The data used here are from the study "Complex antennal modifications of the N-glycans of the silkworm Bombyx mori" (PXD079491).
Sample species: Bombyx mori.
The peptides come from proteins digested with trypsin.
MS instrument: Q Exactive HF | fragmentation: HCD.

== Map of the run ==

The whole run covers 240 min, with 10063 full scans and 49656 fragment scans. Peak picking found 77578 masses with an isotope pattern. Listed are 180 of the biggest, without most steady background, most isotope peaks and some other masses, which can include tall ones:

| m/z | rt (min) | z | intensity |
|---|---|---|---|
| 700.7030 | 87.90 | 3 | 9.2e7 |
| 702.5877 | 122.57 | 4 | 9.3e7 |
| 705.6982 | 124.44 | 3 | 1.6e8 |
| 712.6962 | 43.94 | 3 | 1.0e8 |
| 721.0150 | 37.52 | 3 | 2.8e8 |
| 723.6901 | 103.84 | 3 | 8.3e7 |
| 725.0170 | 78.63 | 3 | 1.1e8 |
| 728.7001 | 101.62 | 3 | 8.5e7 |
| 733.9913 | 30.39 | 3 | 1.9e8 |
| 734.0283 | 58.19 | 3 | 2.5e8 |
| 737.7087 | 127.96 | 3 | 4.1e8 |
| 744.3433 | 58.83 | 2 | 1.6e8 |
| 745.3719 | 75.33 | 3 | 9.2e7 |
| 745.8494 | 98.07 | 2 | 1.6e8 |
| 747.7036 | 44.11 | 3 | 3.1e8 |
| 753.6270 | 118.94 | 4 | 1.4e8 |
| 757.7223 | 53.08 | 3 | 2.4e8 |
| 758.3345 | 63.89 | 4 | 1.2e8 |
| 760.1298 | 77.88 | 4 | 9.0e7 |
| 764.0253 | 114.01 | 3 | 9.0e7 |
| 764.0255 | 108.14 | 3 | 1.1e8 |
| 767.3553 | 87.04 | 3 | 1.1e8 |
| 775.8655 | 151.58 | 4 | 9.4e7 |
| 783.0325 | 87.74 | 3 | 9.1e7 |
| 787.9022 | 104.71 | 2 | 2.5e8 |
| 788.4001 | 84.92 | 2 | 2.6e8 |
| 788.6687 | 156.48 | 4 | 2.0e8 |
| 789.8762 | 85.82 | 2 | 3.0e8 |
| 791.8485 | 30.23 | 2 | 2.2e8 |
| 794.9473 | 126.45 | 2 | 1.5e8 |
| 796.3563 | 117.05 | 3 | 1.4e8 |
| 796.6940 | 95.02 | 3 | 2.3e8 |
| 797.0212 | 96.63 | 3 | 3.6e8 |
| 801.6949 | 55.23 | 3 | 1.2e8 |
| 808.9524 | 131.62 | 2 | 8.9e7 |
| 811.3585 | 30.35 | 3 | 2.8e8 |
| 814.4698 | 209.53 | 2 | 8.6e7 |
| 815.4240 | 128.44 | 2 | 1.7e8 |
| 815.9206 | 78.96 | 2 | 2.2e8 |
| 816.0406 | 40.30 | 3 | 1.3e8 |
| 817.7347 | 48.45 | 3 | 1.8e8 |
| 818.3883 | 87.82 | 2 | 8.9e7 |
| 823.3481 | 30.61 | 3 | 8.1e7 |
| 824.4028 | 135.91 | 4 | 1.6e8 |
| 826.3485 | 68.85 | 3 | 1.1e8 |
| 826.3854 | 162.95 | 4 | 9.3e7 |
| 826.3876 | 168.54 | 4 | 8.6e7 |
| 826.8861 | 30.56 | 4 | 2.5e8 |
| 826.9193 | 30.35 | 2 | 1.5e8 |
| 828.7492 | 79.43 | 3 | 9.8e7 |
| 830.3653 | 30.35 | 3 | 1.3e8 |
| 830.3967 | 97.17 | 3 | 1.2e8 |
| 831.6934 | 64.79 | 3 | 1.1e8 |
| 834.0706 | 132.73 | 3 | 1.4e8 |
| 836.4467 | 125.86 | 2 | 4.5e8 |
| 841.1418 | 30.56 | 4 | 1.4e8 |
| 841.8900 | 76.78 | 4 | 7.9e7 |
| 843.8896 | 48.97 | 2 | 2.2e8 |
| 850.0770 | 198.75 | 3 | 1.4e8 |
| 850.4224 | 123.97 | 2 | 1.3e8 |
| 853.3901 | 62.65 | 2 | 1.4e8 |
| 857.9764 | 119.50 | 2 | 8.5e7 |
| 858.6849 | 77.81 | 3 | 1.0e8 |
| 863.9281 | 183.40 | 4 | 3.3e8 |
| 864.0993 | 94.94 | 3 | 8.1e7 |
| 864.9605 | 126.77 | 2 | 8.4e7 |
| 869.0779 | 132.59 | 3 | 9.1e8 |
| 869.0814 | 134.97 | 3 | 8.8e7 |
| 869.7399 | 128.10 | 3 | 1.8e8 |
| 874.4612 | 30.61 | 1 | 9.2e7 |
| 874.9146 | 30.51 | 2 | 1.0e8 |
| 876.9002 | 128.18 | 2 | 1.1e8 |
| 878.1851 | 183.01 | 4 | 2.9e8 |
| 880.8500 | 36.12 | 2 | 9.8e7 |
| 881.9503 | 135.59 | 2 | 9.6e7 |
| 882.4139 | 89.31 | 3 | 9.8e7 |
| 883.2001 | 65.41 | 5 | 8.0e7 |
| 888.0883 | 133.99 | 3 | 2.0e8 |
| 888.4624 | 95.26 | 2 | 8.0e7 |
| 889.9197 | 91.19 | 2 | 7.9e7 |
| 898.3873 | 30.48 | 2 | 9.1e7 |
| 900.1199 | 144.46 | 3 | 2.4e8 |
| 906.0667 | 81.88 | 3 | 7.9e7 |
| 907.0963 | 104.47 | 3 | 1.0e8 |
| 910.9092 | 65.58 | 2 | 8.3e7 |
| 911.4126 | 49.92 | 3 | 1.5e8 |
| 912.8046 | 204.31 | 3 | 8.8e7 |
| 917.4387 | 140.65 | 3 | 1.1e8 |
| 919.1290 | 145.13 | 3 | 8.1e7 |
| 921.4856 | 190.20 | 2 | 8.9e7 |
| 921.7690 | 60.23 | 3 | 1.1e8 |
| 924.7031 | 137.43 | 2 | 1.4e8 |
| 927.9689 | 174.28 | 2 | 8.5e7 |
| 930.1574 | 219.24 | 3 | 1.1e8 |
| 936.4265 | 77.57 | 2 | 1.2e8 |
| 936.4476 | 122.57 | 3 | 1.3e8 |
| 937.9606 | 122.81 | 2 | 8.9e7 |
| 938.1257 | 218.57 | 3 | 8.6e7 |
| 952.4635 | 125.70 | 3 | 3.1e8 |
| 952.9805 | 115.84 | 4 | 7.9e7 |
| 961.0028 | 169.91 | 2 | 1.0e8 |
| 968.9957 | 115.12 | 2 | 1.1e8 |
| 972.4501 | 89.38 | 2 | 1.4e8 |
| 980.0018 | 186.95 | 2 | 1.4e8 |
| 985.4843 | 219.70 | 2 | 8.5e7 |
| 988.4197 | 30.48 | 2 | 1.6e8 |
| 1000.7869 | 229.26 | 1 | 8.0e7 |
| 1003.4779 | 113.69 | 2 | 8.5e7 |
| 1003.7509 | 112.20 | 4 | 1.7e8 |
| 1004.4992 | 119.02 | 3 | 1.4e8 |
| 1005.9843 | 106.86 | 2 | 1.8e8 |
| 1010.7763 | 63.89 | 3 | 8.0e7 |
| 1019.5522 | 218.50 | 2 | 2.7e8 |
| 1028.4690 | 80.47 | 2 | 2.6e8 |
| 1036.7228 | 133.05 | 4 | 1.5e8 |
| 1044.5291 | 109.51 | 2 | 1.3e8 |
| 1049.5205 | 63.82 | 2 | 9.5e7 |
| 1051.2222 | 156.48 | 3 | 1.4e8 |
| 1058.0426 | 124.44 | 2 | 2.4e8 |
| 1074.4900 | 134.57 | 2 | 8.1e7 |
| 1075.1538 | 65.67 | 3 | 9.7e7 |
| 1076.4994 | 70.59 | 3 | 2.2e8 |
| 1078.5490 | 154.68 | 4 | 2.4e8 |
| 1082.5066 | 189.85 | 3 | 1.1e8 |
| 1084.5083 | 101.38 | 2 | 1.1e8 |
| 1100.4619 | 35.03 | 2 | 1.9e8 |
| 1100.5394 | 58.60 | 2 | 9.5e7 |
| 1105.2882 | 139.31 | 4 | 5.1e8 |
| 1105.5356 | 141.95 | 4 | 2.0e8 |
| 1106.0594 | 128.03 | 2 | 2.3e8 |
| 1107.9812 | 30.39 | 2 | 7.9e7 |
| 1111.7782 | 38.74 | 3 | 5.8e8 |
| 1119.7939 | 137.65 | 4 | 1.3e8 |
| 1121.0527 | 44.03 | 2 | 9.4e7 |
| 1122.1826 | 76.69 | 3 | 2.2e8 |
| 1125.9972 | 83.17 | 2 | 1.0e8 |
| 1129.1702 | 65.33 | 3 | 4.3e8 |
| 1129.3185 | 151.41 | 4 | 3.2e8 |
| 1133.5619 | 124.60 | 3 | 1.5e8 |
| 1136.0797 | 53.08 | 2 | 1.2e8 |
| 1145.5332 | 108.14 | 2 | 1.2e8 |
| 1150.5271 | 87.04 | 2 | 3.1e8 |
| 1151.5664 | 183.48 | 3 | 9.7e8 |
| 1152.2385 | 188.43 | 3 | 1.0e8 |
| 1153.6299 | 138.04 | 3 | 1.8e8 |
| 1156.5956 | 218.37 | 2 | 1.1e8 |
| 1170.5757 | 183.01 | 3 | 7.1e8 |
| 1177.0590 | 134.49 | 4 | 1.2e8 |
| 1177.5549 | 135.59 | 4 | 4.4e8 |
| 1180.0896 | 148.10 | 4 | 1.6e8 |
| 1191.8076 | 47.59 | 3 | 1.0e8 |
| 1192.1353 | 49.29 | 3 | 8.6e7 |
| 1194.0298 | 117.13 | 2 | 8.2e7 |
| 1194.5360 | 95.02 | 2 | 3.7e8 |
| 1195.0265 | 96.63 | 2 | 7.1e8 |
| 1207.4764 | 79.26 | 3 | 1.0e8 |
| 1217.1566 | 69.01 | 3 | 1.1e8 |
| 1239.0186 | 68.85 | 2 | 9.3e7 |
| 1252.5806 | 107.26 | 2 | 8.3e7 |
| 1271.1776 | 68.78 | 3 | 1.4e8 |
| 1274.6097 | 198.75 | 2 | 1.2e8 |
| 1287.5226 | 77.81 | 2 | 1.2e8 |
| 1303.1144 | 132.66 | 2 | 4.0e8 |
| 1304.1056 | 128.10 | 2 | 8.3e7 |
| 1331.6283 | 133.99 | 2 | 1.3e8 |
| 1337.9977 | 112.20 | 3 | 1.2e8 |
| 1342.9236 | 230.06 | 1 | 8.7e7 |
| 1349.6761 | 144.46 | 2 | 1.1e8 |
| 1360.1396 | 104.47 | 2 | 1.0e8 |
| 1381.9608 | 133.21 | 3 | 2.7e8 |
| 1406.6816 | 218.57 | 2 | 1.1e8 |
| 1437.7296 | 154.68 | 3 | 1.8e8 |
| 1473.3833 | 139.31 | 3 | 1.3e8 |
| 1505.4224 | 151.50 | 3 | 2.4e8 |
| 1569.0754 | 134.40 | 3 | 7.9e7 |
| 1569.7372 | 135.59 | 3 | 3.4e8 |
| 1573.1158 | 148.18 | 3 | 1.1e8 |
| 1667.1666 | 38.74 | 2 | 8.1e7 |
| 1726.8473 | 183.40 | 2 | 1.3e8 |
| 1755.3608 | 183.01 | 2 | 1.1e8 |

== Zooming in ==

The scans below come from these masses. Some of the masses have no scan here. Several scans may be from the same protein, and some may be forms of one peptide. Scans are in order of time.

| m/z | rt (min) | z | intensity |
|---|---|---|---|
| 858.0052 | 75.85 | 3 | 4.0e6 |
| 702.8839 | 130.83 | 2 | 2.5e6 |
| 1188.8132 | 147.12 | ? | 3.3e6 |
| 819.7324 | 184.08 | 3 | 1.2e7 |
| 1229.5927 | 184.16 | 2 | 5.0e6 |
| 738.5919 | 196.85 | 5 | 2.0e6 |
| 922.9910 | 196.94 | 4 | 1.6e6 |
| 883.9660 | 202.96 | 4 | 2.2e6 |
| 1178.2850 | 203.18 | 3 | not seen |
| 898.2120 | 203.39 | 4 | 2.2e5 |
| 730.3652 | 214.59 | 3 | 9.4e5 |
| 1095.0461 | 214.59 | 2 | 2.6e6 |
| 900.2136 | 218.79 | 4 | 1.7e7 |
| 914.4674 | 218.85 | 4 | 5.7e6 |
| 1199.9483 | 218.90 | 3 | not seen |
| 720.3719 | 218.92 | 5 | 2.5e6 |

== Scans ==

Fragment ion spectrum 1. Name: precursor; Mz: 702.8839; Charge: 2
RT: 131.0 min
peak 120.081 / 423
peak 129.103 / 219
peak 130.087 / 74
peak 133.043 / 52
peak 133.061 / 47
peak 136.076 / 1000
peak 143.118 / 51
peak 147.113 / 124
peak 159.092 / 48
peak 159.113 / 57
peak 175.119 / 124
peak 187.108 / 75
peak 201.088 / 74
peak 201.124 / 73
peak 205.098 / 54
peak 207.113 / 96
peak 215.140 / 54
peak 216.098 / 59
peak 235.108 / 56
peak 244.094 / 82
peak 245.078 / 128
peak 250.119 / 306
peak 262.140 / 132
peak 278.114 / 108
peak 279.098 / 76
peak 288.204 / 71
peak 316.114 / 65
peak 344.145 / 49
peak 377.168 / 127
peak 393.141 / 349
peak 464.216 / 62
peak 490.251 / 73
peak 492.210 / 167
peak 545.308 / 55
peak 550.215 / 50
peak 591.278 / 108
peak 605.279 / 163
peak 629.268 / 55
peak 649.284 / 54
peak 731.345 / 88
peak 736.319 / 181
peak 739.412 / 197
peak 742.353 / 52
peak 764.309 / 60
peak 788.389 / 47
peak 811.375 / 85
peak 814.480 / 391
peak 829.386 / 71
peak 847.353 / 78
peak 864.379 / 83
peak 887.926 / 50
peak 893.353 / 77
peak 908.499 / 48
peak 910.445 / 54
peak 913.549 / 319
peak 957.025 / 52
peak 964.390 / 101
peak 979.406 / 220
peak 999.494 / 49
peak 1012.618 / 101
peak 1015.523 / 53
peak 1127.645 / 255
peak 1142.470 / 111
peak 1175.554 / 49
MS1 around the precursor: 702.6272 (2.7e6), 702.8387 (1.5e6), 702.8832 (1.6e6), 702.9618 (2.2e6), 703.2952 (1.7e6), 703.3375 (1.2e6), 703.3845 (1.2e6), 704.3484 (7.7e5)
Annotation: y1 at 175.119 | y2 at 288.204 | y4 at 545.308 | y7 at 814.480 | y8 at 913.549 | y9 at 1012.618 | y10 at 1127.645 | b2 at 278.114 | b3 at 393.141 | b4 at 492.210 | b5 at 591.278 | a2 at 250.119 | a4 at 464.216 | YD internal at 279.098 | immonium Y at 136.076
Leading candidate: [Carbamidomethyl]-GYDVVLGVQEIR (prob. 70%); or another sequence or form (prob. 30%)

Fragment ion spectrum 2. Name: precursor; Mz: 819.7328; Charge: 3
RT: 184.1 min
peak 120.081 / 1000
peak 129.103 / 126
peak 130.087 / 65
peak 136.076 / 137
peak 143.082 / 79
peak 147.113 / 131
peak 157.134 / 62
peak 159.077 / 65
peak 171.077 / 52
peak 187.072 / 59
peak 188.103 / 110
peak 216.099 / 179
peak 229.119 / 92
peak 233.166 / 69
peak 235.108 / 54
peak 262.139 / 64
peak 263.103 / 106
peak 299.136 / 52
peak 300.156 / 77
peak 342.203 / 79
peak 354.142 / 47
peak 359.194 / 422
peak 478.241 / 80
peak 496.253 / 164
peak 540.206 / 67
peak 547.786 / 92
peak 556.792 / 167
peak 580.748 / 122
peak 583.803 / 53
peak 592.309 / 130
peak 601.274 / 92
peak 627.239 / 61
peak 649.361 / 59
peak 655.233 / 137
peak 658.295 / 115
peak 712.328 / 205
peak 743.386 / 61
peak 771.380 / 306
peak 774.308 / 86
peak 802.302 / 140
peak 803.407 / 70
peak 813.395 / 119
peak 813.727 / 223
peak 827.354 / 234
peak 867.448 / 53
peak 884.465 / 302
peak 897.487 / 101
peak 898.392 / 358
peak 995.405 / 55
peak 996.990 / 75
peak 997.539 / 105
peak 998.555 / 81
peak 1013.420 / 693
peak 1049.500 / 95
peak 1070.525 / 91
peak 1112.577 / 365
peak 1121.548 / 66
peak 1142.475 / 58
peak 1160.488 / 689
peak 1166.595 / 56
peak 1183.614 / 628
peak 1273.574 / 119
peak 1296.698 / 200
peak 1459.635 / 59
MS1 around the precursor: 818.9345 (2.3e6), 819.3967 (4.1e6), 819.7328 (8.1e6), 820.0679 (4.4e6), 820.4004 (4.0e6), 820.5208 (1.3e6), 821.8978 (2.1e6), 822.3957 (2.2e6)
Annotation: y1 at 147.113 | y2 at 262.139 | y3 at 359.194 | y4 at 496.253 | y6 at 712.328 | y7 at 827.354 | y8 at 898.392 | y9 at 1013.420 | y10 at 1160.488 | y10++ at 580.748 | y11 at 1273.574 | y13 at 1459.635 | y18++ at 996.990 | y19++ at 1070.525 | b2 at 216.099 | b5 at 601.274 | b6 at 658.295 | b7 at 771.380 | b8 at 884.465 | b10 at 1112.577 | b10++ at 556.792 | b11 at 1183.614 | b11++ at 592.309 | b12 at 1296.698 | b19++ at 1049.500 | y1-H2O at 129.103 | y1-NH3 at 130.087 | y4-H2O at 478.241 | y9-H2O at 995.405 | y10-H2O at 1142.475 | b3-H2O at 299.136 | b10-H2O++ at 547.786 | b11-NH3 at 1166.595 | b11-NH3++ at 583.803 | a2 at 188.103 | a7 at 743.386 | precursor-H2O+++ at 813.395 | precursor-NH3+++ at 813.727 | DA-CO internal at 159.077 | DA internal at 187.072 | LD internal at 229.119 | FD-CO internal at 235.108 | FD internal at 263.103 | LDA internal at 300.156 | LLD internal at 342.203 | SEH internal at 354.142 | immonium F at 120.081
Leading candidate: NTTFHGILLDALFDADSEHPDK selected as M+1 (prob. 99%)

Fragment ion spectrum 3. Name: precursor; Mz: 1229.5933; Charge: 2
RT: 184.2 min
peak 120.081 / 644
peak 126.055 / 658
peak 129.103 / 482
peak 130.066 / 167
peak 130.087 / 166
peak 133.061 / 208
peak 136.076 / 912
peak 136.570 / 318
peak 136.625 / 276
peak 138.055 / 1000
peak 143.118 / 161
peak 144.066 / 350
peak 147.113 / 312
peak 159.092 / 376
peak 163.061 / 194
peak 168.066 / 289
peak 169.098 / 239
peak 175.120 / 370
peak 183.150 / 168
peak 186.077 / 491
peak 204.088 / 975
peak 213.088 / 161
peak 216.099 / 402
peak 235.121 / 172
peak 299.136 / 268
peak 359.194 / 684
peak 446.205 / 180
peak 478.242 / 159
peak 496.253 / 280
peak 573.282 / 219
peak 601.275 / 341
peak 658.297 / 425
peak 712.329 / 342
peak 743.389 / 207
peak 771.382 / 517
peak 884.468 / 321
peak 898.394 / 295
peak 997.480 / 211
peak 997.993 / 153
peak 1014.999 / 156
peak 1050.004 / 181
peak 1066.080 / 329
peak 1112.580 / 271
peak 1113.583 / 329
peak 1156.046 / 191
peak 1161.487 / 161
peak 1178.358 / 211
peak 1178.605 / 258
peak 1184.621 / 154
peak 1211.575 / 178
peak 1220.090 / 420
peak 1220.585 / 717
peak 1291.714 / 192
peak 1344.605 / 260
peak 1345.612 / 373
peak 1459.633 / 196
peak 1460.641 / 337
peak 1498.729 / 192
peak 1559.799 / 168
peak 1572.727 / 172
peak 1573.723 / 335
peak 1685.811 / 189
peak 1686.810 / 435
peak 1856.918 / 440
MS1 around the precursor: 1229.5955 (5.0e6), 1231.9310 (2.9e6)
Annotation: y1 at 147.113 | y3 at 359.194 | y4 at 496.253 | y6 at 712.329 | y8 at 898.394 | y12 at 1344.605 | y13 at 1459.633 | y14 at 1572.727 | y15 at 1685.811 | b2 at 216.099 | b5 at 601.275 | b6 at 658.297 | b7 at 771.382 | b8 at 884.468 | b10 at 1112.580 | y1-H2O at 129.103 | y1-NH3 at 130.087 | y4-H2O at 478.242 | b3-H2O at 299.136 | b4-H2O at 446.205 | a5 at 573.282 | a7 at 743.389 | precursor-NH3++ at 1220.090 | immonium F at 120.081 | b10 M+1 at 1113.583 | precursor-NH3++ M+1 at 1220.585 | y12 M+1 at 1345.612 | y13 M+1 at 1460.641 | y14 M+1 at 1573.723 | y15 M+1 at 1686.810
Leading candidate: NTTFHGILLDALFDADSEHPDK selected as M+2 (prob. 99%)

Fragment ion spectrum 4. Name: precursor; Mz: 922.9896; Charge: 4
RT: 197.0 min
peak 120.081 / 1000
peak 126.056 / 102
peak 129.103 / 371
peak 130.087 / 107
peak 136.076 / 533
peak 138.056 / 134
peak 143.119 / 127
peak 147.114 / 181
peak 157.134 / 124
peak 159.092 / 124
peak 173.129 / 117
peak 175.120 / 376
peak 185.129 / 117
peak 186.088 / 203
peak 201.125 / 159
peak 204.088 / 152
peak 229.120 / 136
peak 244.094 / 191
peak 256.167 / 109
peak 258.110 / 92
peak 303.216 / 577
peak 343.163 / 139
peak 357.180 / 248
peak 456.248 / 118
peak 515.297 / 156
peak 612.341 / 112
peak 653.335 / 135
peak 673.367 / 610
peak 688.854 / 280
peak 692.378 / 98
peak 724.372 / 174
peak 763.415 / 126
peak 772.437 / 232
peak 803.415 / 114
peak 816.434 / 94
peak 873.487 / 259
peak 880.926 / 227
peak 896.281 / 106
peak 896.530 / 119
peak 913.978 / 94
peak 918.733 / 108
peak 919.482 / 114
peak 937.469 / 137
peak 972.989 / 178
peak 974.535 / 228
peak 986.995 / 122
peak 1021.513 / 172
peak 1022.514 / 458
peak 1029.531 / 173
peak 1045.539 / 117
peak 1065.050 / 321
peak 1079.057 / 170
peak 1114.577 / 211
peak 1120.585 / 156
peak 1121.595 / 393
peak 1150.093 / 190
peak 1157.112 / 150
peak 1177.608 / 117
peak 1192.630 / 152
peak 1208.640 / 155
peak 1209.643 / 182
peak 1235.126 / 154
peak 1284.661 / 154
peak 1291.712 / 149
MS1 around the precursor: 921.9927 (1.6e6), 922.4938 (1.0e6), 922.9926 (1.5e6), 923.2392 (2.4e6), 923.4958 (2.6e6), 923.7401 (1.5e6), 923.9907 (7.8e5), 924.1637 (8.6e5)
Annotation: y1 at 175.120 | y2 at 303.216 | y4 at 515.297 | y6 at 673.367 | y7 at 772.437 | y8 at 873.487 | y9 at 974.535 | y10 at 1121.595 | y16++ at 880.926 | y17++ at 937.469 | y18++ at 972.989 | y19++ at 1029.531 | y20++ at 1065.050 | y22++ at 1157.112 | y23++ at 1192.630 | y32+++ at 1045.539 | b3 at 244.094 | b4 at 343.163 | b5 at 456.248 | b7 at 692.378 | b8 at 763.415 | b12 at 1021.513 | b13 at 1120.585 | b14 at 1177.608 | b15++ at 653.335 | b16++ at 688.854 | b17++ at 724.372 | b19++ at 816.434 | b27++ at 1235.126 | b28++ at 1284.661 | precursor-NH3++++ at 918.733 | AI-CO internal at 157.134 | TV-CO internal at 173.129 | AI internal at 185.129 | GQ internal at 186.088 | TV internal at 201.125 | AAI internal at 256.167 | immonium F at 120.081
Leading candidate: GDAVLVHAGSGGVGQAAIAIALHAGC[Carbamidomethyl]DVFTTVGTPDKR (prob. 99%)

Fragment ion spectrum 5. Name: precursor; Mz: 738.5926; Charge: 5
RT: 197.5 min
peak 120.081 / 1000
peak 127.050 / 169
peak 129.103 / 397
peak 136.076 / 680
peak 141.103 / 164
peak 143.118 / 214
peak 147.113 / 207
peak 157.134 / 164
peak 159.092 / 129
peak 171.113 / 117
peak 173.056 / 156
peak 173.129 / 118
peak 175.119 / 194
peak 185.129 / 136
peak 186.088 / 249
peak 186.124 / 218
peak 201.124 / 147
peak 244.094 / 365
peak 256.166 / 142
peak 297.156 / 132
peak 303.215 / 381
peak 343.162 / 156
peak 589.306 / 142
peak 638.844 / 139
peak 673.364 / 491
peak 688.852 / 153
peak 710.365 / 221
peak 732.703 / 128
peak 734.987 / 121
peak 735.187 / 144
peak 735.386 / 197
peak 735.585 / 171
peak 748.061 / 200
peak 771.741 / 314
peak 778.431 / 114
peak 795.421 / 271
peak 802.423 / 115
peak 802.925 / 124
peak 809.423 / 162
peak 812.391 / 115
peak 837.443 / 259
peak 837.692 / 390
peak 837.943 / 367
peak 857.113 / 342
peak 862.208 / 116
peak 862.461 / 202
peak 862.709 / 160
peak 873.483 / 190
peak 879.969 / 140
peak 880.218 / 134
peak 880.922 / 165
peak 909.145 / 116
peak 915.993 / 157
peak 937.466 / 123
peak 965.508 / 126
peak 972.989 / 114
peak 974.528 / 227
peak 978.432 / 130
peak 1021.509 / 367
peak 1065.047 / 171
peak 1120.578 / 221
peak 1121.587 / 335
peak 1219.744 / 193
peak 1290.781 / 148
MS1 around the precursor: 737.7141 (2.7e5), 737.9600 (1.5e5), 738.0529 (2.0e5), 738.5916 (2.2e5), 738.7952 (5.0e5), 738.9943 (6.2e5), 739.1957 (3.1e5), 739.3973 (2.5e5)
The same neutral mass as scan 4, at another charge and at about the same time. The peaks in common include that scan's y2, y6, y8, y9, y16++, y17++, y18++ and y20++.
Annotation: y1 at 175.119 | y2 at 303.215 | y6 at 673.364 | y8 at 873.483 | y9 at 974.528 | y15++ at 812.391 | y16++ at 880.922 | y17++ at 937.466 | y18++ at 972.989 | y20++ at 1065.047 | y20+++ at 710.365 | y21+++ at 748.061 | y22+++ at 771.741 | y23+++ at 795.421 | y25+++ at 857.113 | y27+++ at 909.145 | b2 at 173.056 | b3 at 244.094 | b4 at 343.162 | b12 at 1021.509 | b13 at 1120.578 | b14++ at 589.306 | b16++ at 688.852 | b9-H2O at 802.423 | precursor-H2O^5 at 734.987 | AV-CO internal at 143.118 | AI-CO internal at 157.134 | AV internal at 171.113 | TV-CO internal at 173.129 | AI internal at 185.129 | GQ internal at 186.088 | TV internal at 201.124 | AAI internal at 256.166 | immonium F at 120.081 | precursor-H2O^5 M+1 at 735.187 | precursor-H2O^5 M+2 at 735.386 | precursor-H2O^5 M+3 at 735.585
Leading candidate: GDAVLVHAGSGGVGQAAIAIALHAGC[Carbamidomethyl]DVFTTVGTPDKR (prob. 99%)

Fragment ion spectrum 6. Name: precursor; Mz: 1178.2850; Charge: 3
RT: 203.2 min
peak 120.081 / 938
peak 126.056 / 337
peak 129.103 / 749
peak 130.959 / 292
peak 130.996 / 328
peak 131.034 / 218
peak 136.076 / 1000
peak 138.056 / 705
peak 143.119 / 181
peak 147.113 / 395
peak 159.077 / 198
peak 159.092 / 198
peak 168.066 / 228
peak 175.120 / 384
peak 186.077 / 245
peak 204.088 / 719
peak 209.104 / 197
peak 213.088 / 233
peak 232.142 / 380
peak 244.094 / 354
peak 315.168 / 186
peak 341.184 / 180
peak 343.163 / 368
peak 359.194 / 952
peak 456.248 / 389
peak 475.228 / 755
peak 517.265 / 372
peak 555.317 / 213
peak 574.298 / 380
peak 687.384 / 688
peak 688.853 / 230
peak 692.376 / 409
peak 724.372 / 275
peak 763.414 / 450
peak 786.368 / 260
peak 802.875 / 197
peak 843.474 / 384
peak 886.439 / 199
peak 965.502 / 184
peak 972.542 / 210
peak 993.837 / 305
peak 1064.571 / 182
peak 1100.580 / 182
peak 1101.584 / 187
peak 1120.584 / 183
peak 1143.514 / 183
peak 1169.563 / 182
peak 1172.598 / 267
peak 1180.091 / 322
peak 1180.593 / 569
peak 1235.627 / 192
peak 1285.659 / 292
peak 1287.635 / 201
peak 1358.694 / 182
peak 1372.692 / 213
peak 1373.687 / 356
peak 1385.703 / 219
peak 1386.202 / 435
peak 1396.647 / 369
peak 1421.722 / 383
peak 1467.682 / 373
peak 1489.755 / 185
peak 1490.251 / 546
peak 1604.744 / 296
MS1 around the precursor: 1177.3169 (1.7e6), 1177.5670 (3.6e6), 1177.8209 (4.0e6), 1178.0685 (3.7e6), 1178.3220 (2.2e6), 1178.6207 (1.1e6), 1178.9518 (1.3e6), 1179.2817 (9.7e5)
Relative to scan 5, this peptide measures about 156.09 Da lighter. Recurring here: that scan's b3, b4, b13 and b16++. Shifted by that mass, divided by the ion's charge: that scan's y6 to 517.265 (y5 here), y16++ to 802.875 (y15++ here).
Annotation: y1 at 147.113 | y3 at 359.194 | y5 at 517.265 | y9 at 965.502 | y10 at 1064.571 | y13 at 1396.647 | y14 at 1467.682 | y15 at 1604.744 | y15++ at 802.875 | y29++ at 1385.703 | y31++ at 1489.755 | b3 at 244.094 | b4 at 343.163 | b5 at 456.248 | b6 at 555.317 | b7 at 692.376 | b8 at 763.414 | b13 at 1120.584 | b16++ at 688.853 | b17++ at 724.372 | y1-H2O at 129.103 | y3-H2O at 341.184 | b16-H2O at 1358.694 | a4 at 315.168 | precursor-NH3+++ at 1172.598 | immonium F at 120.081 | y29++ M+1 at 1386.202 | y31++ M+1 at 1490.251
Leading candidate: GDAVLVHAGSGGVGQAAIAIALHAGC[Carbamidomethyl]DVFTTVGTPDK (prob. 90%)

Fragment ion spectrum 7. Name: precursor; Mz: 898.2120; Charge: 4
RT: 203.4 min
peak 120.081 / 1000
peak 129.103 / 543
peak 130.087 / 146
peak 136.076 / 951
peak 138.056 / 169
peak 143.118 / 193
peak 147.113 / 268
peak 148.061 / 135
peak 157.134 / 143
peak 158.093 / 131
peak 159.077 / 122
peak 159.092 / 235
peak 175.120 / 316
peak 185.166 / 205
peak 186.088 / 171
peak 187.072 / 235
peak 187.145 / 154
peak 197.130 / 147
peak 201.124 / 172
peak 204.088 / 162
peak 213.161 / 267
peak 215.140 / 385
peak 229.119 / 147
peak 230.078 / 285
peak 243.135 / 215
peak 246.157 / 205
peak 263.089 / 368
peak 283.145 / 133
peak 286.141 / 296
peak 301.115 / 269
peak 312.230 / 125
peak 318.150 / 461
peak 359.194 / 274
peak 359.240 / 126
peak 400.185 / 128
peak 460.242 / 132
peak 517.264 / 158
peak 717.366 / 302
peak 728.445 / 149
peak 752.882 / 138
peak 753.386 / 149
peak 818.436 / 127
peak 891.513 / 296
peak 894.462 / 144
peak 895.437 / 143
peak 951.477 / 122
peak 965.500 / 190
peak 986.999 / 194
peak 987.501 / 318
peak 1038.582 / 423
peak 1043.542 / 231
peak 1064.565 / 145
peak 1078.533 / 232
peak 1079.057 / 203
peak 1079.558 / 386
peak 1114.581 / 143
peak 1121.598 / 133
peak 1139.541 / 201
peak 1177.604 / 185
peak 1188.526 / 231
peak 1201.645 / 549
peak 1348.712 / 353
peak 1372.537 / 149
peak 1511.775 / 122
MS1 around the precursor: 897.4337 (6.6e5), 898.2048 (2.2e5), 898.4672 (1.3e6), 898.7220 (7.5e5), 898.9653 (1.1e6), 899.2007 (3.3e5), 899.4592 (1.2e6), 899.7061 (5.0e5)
Annotation: y1 at 147.113 | y3 at 359.194 | y4 at 460.242 | y5 at 517.264 | y8 at 818.436 | y9 at 965.500 | y10 at 1064.565 | y18++ at 951.477 | y19++ at 986.999 | y20++ at 1043.542 | y21++ at 1079.057 | y22++ at 1114.581 | b2 at 230.078 | b3 at 301.115 | b4 at 400.185 | b12 at 1078.533 | b13 at 1177.604 | b17++ at 752.882 | y1-H2O at 129.103 | y1-NH3 at 130.087 | DAV internal at 286.141 | VLV internal at 312.230 | immonium F at 120.081 | b17++ M+1 at 753.386 | y19++ M+1 at 987.501 | y21++ M+1 at 1079.558
Leading candidate: [Carbamidomethyl]-GDAVLVHAGSGGVGQAAIAIALHAGC[Carbamidomethyl]DVFTTVGTPDK (prob. 40%); or GD[Carbamidomethyl]AVLVHAGSGGVGQAAIAIALHAGC[Carbamidomethyl]DVFTTVGTPDK (prob. 20%); or another sequence or form (prob. 40%)
Localization is not certain.

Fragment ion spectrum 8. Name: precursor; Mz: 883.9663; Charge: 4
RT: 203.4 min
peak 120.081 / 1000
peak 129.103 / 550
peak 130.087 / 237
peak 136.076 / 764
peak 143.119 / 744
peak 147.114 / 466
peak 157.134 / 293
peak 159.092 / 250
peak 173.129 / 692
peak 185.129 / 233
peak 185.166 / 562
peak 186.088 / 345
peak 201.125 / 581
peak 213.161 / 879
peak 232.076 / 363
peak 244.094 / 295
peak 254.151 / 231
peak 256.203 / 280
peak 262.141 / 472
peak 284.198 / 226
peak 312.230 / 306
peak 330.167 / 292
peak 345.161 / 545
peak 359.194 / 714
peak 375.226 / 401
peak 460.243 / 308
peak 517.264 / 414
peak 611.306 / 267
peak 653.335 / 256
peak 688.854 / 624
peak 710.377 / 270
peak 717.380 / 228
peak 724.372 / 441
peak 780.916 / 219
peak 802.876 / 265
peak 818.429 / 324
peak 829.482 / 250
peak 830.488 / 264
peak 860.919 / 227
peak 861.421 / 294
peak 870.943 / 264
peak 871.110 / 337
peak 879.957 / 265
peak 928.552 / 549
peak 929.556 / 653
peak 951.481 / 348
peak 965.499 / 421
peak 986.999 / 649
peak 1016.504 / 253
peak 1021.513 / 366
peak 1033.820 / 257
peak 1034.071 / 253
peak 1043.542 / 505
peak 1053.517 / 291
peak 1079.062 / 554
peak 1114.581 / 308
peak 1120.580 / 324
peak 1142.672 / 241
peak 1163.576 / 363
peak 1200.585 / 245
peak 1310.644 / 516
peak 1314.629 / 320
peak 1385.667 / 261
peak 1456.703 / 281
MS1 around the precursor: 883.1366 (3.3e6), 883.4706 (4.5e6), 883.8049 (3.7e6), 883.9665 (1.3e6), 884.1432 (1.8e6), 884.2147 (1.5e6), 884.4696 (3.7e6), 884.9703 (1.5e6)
The same neutral mass as scan 6, at another charge and at about the same time. The peaks in common include scan 6's b13, b16++, b17++, y1, y3, y5, y9 and y15++.
Annotation: y1 at 147.114 | y2 at 262.141 | y3 at 359.194 | y4 at 460.243 | y5 at 517.264 | y7 at 717.380 | y8 at 818.429 | y9 at 965.499 | y15++ at 802.876 | y18++ at 951.481 | y19++ at 986.999 | y20++ at 1043.542 | y21++ at 1079.062 | y22++ at 1114.581 | b3 at 244.094 | b12 at 1021.513 | b13 at 1120.580 | b15++ at 653.335 | b16++ at 688.854 | b17++ at 724.372 | b18++ at 780.916 | y1-H2O at 129.103 | y1-NH3 at 130.087 | AVL internal at 284.198 | VLV internal at 312.230 | immonium F at 120.081
Leading candidate: GDAVLVHAGSGGVGQAAIAIALHAGC[Carbamidomethyl]DVFTTVGTPDK (prob. 90%)
Probable second peptide in the scan: SLEYESQGQGSIVQNVVNNLIIDK, 3+, precursor 883.14. Ions: b2 at 201.125 | b3 at 330.167 | y3 at 375.226 | y7 at 829.482 | y8 at 928.552

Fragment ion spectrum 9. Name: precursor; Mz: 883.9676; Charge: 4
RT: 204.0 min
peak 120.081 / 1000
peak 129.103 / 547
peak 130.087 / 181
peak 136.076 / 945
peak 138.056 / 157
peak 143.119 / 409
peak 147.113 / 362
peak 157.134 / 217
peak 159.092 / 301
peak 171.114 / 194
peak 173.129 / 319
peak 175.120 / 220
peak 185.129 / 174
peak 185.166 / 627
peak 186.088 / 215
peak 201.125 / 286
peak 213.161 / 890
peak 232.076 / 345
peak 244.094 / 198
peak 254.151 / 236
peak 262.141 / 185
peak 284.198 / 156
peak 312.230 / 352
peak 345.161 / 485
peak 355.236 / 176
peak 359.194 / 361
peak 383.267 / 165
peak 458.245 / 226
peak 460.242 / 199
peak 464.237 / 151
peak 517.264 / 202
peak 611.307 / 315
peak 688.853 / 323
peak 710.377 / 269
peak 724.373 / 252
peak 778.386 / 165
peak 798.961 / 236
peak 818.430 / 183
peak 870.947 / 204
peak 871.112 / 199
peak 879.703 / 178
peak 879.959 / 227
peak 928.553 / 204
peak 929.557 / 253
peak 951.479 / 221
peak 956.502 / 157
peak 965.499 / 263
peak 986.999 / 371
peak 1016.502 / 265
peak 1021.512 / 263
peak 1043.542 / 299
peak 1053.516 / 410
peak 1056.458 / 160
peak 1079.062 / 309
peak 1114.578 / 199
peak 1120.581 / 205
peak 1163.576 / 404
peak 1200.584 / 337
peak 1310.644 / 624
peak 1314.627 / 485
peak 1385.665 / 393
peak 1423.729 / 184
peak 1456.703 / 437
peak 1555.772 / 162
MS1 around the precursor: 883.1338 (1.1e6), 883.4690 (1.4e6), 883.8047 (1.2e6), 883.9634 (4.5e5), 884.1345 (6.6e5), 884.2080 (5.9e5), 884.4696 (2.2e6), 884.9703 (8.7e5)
The same precursor as scan 8. Recurring here: scan 8's y5, y8, y9, y18++, y19++, y20++, y21++ and y22++.
Annotation: y1 at 147.113 | y2 at 262.141 | y3 at 359.194 | y4 at 460.242 | y5 at 517.264 | y8 at 818.430 | y9 at 965.499 | y18++ at 951.479 | y19++ at 986.999 | y20++ at 1043.542 | y21++ at 1079.062 | y22++ at 1114.578 | b3 at 244.094 | b12 at 1021.512 | b13 at 1120.581 | b16++ at 688.853 | b17++ at 724.373 | y1-H2O at 129.103 | y1-NH3 at 130.087 | precursor-NH3++++ at 879.703 | AVL internal at 284.198 | VLV internal at 312.230 | AVLV internal at 383.267 | immonium F at 120.081 | precursor-NH3++++ M+1 at 879.959
Leading candidate: GDAVLVHAGSGGVGQAAIAIALHAGC[Carbamidomethyl]DVFTTVGTPDK (prob. 90%)

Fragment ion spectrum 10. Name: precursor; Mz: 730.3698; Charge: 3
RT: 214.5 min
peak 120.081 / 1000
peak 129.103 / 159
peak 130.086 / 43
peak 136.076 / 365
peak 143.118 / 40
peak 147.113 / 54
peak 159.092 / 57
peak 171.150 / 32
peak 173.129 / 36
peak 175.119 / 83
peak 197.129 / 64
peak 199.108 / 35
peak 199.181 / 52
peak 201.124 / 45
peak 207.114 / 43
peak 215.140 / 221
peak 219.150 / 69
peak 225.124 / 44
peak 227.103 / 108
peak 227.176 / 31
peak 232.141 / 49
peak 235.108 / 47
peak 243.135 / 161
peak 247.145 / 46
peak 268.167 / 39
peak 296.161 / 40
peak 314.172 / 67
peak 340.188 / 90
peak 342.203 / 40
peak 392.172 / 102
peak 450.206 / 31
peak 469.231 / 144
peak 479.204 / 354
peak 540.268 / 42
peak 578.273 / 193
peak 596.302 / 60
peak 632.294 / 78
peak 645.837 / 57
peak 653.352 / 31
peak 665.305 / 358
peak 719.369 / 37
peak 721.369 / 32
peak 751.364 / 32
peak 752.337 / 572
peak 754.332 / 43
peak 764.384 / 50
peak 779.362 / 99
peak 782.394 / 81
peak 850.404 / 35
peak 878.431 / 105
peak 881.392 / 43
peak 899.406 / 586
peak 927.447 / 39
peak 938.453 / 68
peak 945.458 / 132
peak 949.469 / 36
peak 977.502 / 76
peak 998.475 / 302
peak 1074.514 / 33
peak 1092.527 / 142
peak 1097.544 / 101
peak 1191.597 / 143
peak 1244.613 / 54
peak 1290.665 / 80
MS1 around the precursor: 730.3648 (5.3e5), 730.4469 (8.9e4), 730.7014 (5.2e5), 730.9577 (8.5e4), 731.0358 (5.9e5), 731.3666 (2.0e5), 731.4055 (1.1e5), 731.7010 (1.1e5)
Annotation: y1 at 175.119 | y2 at 232.141 | y3 at 392.172 | y4 at 479.204 | y5 at 578.273 | y6 at 665.305 | y7 at 752.337 | y8 at 899.406 | y8++ at 450.206 | y9 at 998.475 | y10 at 1097.544 | y11 at 1244.613 | y16++ at 938.453 | b2 at 243.135 | b3 at 314.172 | b5 at 540.268 | b6 at 653.352 | b7 at 782.394 | b8 at 945.458 | b9 at 1092.527 | b10 at 1191.597 | b11 at 1290.665 | y8-H2O at 881.392 | b2-H2O at 225.124 | b3-H2O at 296.161 | b7-H2O at 764.384 | b8-H2O at 927.447 | b9-H2O at 1074.514 | a2 at 215.140 | PE-CO internal at 199.108 | FS-CO internal at 207.114 | FV-CO internal at 219.150 | PE internal at 227.103 | FS internal at 235.108 | FV internal at 247.145 | PEL internal at 340.188 | PELE internal at 469.231 | PELEY internal at 632.294 | PELEYF internal at 779.362 | immonium F at 120.081 | immonium Y at 136.076
Leading candidate: ELAPELEYFVVFSSVSC[Carbamidomethyl]GR (prob. 99%)

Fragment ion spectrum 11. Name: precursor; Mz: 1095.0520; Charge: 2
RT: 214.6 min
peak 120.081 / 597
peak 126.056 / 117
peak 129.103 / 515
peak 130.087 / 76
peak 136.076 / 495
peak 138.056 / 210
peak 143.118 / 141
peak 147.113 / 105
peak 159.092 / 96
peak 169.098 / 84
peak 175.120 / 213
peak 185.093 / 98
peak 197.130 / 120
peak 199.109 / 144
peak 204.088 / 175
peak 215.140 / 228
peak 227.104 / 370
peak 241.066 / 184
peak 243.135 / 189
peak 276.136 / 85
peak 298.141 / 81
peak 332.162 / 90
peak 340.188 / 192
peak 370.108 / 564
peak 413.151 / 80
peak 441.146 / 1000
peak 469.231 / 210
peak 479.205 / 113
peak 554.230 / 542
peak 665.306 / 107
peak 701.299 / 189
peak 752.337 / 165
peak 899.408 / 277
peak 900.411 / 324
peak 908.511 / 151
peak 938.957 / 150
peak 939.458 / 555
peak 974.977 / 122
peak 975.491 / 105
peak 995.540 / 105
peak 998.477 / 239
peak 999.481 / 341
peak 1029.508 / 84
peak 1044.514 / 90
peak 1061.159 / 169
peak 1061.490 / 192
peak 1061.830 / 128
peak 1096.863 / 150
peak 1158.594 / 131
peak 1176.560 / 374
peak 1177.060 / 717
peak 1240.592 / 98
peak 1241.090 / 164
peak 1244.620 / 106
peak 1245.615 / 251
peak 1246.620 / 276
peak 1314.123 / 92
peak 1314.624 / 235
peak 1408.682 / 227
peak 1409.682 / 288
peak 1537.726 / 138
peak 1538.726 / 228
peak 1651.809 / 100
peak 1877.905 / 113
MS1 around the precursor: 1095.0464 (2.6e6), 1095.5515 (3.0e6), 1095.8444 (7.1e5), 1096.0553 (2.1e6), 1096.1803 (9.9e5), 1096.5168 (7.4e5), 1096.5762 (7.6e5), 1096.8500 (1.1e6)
Same neutral mass as scan 10, in a different charge state and at about the same time. Recurring here: scan 10's b2, y1, y4, y6, y7, y8, y9 and y11.
Annotation: y1 at 175.120 | y4 at 479.205 | y6 at 665.306 | y7 at 752.337 | y8 at 899.408 | y9 at 998.477 | y11 at 1244.620 | b2 at 243.135 | a2 at 215.140 | immonium F at 120.081 | immonium Y at 136.076
Leading candidate: ELAPELEYFVVFSSVSC[Carbamidomethyl]GR (prob. 90%)

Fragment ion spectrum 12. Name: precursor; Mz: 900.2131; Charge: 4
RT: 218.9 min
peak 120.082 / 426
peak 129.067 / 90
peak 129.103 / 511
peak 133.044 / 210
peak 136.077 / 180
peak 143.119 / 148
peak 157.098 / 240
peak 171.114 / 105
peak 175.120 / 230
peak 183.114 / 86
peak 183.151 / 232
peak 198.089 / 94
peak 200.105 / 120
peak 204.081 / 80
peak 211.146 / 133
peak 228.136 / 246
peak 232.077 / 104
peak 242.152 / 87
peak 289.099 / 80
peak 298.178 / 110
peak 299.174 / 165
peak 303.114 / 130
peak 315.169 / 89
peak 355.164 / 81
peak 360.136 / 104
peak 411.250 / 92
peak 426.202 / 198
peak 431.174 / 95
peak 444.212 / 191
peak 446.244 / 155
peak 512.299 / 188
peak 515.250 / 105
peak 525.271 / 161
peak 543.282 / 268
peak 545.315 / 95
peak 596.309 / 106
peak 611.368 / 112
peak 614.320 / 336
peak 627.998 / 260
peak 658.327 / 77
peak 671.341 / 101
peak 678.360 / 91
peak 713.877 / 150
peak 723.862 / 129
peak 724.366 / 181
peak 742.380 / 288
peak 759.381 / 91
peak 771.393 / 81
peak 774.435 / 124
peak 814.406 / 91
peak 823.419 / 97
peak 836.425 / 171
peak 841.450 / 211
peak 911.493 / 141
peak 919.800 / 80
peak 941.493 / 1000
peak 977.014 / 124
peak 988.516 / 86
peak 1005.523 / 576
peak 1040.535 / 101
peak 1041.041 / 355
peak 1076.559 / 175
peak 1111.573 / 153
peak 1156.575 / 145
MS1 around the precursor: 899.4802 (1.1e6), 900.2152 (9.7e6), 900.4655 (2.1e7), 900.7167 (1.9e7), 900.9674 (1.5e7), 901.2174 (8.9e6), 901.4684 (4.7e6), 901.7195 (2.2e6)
Annotation: y1 at 175.120 | y3 at 411.250 | y4 at 512.299 | y5 at 611.368 | y6 at 774.435 | y7 at 911.493 | y8 at 1040.535 | y9 at 1111.573 | y15++ at 836.425 | y17++ at 941.493 | y17+++ at 627.998 | y18++ at 977.014 | y19++ at 1005.523 | y20++ at 1041.041 | y21++ at 1076.559 | y22++ at 1156.575 | y22+++ at 771.393 | y26+++ at 919.800 | b2 at 157.098 | b3 at 228.136 | b4 at 315.169 | b5 at 444.212 | b6 at 543.282 | b7 at 614.320 | b8 at 671.341 | b9 at 742.380 | b10 at 841.450 | b11 at 988.516 | b5-H2O at 426.202 | b6-H2O at 525.271 | b7-H2O at 596.309 | b9-H2O at 724.366 | a2 at 129.103 | AG internal at 129.067 | VA-CO internal at 143.119 | VA internal at 171.114 | PL-CO internal at 183.151 | AGA internal at 200.105 | C[Carbamidomethyl]A-CO internal at 204.081 | PL internal at 211.146 | C[Carbamidomethyl]A internal at 232.077 | LQ internal at 242.152 | QC[Carbamidomethyl] internal at 289.099 | PLS internal at 298.178 | GLQ internal at 299.174 | C[Carbamidomethyl]AA internal at 303.114 | QC[Carbamidomethyl]A internal at 360.136 | QC[Carbamidomethyl]AA internal at 431.174 | FGLQ internal at 446.244 | immonium F at 120.082 | immonium C(cam) at 133.044 | immonium Y at 136.077
Leading candidate: GVASEVAGAVFGLQC[Carbamidomethyl]AAGAPLSSMAALAEHYVTHVR (prob. 99%)

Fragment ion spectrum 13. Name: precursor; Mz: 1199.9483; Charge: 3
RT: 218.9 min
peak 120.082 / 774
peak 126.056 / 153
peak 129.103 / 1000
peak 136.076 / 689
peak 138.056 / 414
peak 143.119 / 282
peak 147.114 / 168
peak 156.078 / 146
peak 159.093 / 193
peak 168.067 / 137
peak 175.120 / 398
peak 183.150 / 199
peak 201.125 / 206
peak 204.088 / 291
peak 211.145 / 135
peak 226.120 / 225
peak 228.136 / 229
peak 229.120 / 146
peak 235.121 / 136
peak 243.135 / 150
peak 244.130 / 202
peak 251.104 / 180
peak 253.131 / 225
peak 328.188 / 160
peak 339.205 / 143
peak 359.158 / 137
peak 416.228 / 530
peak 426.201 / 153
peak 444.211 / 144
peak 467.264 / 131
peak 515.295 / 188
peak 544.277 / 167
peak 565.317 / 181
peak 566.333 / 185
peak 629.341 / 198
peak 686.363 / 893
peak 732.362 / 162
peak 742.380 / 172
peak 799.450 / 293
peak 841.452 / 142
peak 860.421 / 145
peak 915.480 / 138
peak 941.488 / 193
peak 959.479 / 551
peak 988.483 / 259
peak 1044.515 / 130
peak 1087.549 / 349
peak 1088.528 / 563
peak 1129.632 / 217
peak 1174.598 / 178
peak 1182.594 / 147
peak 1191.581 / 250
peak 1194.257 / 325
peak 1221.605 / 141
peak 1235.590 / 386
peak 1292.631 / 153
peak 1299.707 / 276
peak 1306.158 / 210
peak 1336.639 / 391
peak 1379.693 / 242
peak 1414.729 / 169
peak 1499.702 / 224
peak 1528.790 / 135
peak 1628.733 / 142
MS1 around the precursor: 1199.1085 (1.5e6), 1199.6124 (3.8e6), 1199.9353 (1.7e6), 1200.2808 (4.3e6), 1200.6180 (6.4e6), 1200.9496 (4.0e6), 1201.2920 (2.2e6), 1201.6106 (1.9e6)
Same neutral mass as scan 12, at another charge and at about the same time. Shared peaks include that scan's b3, b5, b9, b10, y1 and y17++.
Annotation: y1 at 175.120 | y17++ at 941.488 | b3 at 228.136 | b5 at 444.211 | b9 at 742.380 | b10 at 841.452 | b5-H2O at 426.201 | a2 at 129.103 | precursor-NH3+++ at 1194.257 | GAP internal at 226.120 | GAPL internal at 339.205 | immonium F at 120.082 | immonium Y at 136.076
Leading candidate: GVASEVAGAVFGLQC[Carbamidomethyl]AAGAPLSSMAALAEHYVTHVR (prob. 60%); or another sequence or form (prob. 40%)

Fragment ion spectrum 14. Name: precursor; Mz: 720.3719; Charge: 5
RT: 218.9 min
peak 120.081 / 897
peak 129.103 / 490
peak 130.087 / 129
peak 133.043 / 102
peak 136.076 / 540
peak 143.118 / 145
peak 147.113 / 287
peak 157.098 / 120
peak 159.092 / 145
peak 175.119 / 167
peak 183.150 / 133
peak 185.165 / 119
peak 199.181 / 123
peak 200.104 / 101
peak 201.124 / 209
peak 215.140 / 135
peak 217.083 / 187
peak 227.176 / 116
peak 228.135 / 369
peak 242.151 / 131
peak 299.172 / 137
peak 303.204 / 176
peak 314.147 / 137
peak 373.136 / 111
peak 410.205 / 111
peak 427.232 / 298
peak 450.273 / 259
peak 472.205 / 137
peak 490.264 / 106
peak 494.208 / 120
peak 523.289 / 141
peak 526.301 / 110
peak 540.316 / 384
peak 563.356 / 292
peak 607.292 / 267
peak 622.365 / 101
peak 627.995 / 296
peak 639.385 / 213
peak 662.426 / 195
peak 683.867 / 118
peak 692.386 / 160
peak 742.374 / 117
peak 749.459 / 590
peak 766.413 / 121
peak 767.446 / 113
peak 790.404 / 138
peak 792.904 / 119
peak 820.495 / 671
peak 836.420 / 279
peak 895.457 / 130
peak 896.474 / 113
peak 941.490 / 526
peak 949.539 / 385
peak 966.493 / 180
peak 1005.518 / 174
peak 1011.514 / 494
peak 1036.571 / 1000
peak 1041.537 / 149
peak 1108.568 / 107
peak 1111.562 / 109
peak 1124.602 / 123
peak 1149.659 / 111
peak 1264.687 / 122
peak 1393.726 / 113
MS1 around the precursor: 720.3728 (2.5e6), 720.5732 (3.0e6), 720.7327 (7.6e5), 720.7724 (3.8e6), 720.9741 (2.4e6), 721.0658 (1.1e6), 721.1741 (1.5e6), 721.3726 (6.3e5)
Same neutral mass as scan 12, at another charge and at about the same time. Recurring here: scan 12's b3, b9, y1, y9, y15++, y17++, y17+++ and y19++.
Annotation: y1 at 175.119 | y9 at 1111.562 | y12++ at 683.867 | y14++ at 792.904 | y15++ at 836.420 | y17++ at 941.490 | y17+++ at 627.995 | y19++ at 1005.518 | b2 at 157.098 | b3 at 228.135 | b9 at 742.374 | a2 at 129.103 | AGA internal at 200.104 | GLQ internal at 299.172 | immonium F at 120.081 | immonium C(cam) at 133.043 | immonium Y at 136.076
Leading candidate: GVASEVAGAVFGLQC[Carbamidomethyl]AAGAPLSSMAALAEHYVTHVR (prob. 90%)

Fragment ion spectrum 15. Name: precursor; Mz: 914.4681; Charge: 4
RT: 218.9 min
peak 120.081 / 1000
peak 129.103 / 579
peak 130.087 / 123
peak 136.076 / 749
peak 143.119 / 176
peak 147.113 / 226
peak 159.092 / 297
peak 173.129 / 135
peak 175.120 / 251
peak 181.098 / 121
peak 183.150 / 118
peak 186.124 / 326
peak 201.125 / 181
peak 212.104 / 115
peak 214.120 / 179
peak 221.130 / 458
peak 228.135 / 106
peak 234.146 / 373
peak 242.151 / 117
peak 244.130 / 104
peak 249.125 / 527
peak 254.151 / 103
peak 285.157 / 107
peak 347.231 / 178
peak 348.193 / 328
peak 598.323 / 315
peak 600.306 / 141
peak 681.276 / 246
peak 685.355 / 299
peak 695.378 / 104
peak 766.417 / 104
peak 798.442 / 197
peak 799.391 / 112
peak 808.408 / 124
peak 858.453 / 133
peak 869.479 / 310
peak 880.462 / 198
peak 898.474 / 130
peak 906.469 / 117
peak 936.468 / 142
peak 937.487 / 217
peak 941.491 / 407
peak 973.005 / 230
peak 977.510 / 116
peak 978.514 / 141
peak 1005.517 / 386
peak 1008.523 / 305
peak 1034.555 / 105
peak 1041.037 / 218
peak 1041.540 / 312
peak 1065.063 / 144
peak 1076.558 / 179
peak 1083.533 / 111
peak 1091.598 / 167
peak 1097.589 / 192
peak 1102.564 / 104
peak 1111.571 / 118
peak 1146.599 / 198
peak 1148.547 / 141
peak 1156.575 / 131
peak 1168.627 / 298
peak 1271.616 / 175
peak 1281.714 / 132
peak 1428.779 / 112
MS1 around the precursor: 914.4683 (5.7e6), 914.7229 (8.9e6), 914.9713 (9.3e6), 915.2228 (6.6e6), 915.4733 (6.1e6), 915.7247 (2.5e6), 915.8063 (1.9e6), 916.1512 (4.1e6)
Annotation: y1 at 175.120 | y9 at 1111.571 | y17++ at 941.491 | y19++ at 1005.517 | y20++ at 1041.037 | y21++ at 1076.558 | y22++ at 1156.575 | b2 at 214.120 | b3 at 285.157 | b6 at 600.306 | b9 at 799.391 | b10 at 898.474 | b12 at 1102.564 | b10-H2O at 880.462 | a2 at 186.124 | VAG internal at 228.135 | immonium F at 120.081 | immonium Y at 136.076 | y20++ M+1 at 1041.540
Leading candidate: [Carbamidomethyl]-GVASEVAGAVFGLQC[Carbamidomethyl]AAGAPLSSMAALAEHYVTHVR (prob. 30%); or another sequence or form (prob. 70%)

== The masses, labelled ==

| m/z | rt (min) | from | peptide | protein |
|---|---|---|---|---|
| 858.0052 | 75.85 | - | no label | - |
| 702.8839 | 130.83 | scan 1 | [Carbamidomethyl]-GYDVVLGVQEIR (uncertain) | Fatty acid synthase (A0A8R2R2F9), if the peptide is right |
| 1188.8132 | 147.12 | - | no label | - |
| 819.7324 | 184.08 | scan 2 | NTTFHGILLDALFDADSEHPDK selected as M+1 | Fatty acid synthase (A0A8R2R2F9) |
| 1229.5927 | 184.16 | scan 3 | NTTFHGILLDALFDADSEHPDK selected as M+2 | Fatty acid synthase (A0A8R2R2F9) |
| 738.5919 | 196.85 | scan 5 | GDAVLVHAGSGGVGQAAIAIALHAGC[Carbamidomethyl]DVFTTVGTPDKR | Fatty acid synthase (A0A8R2R2F9) |
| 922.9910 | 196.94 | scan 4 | GDAVLVHAGSGGVGQAAIAIALHAGC[Carbamidomethyl]DVFTTVGTPDKR | Fatty acid synthase (A0A8R2R2F9) |
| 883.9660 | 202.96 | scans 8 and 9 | GDAVLVHAGSGGVGQAAIAIALHAGC[Carbamidomethyl]DVFTTVGTPDK | Fatty acid synthase (A0A8R2R2F9) |
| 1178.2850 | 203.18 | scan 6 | GDAVLVHAGSGGVGQAAIAIALHAGC[Carbamidomethyl]DVFTTVGTPDK | Fatty acid synthase (A0A8R2R2F9) |
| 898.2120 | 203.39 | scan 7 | [Carbamidomethyl]-GDAVLVHAGSGGVGQAAIAIALHAGC[Carbamidomethyl]DVFTTVGTPDK (only a guess) | Fatty acid synthase (A0A8R2R2F9), if the peptide is right |
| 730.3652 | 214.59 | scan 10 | ELAPELEYFVVFSSVSC[Carbamidomethyl]GR | Fatty acid synthase (A0A8R2R2F9) |
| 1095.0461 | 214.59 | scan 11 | ELAPELEYFVVFSSVSC[Carbamidomethyl]GR | Fatty acid synthase (A0A8R2R2F9) |
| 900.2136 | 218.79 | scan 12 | GVASEVAGAVFGLQC[Carbamidomethyl]AAGAPLSSMAALAEHYVTHVR | Fatty acid synthase (A0A8R2R2F9) |
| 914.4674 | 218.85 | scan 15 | [Carbamidomethyl]-GVASEVAGAVFGLQC[Carbamidomethyl]AAGAPLSSMAALAEHYVTHVR (only a guess) | Fatty acid synthase (A0A8R2R2F9), if the peptide is right |
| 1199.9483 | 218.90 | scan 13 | GVASEVAGAVFGLQC[Carbamidomethyl]AAGAPLSSMAALAEHYVTHVR (uncertain) | Fatty acid synthase (A0A8R2R2F9), if the peptide is right |
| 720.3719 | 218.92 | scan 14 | GVASEVAGAVFGLQC[Carbamidomethyl]AAGAPLSSMAALAEHYVTHVR | Fatty acid synthase (A0A8R2R2F9) |

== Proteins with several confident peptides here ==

- Scans 2, 3, 4, 5, 6, 8, 9, 10, 11, 12 and 14: 5 peptides of Fatty acid synthase (A0A8R2R2F9). These scans cover residues 1560-1597, 1680-1701, 1900-1918 and 2147-2182 of its 2393 residues. Scans 1, 7, 13 and 15 may belong here too.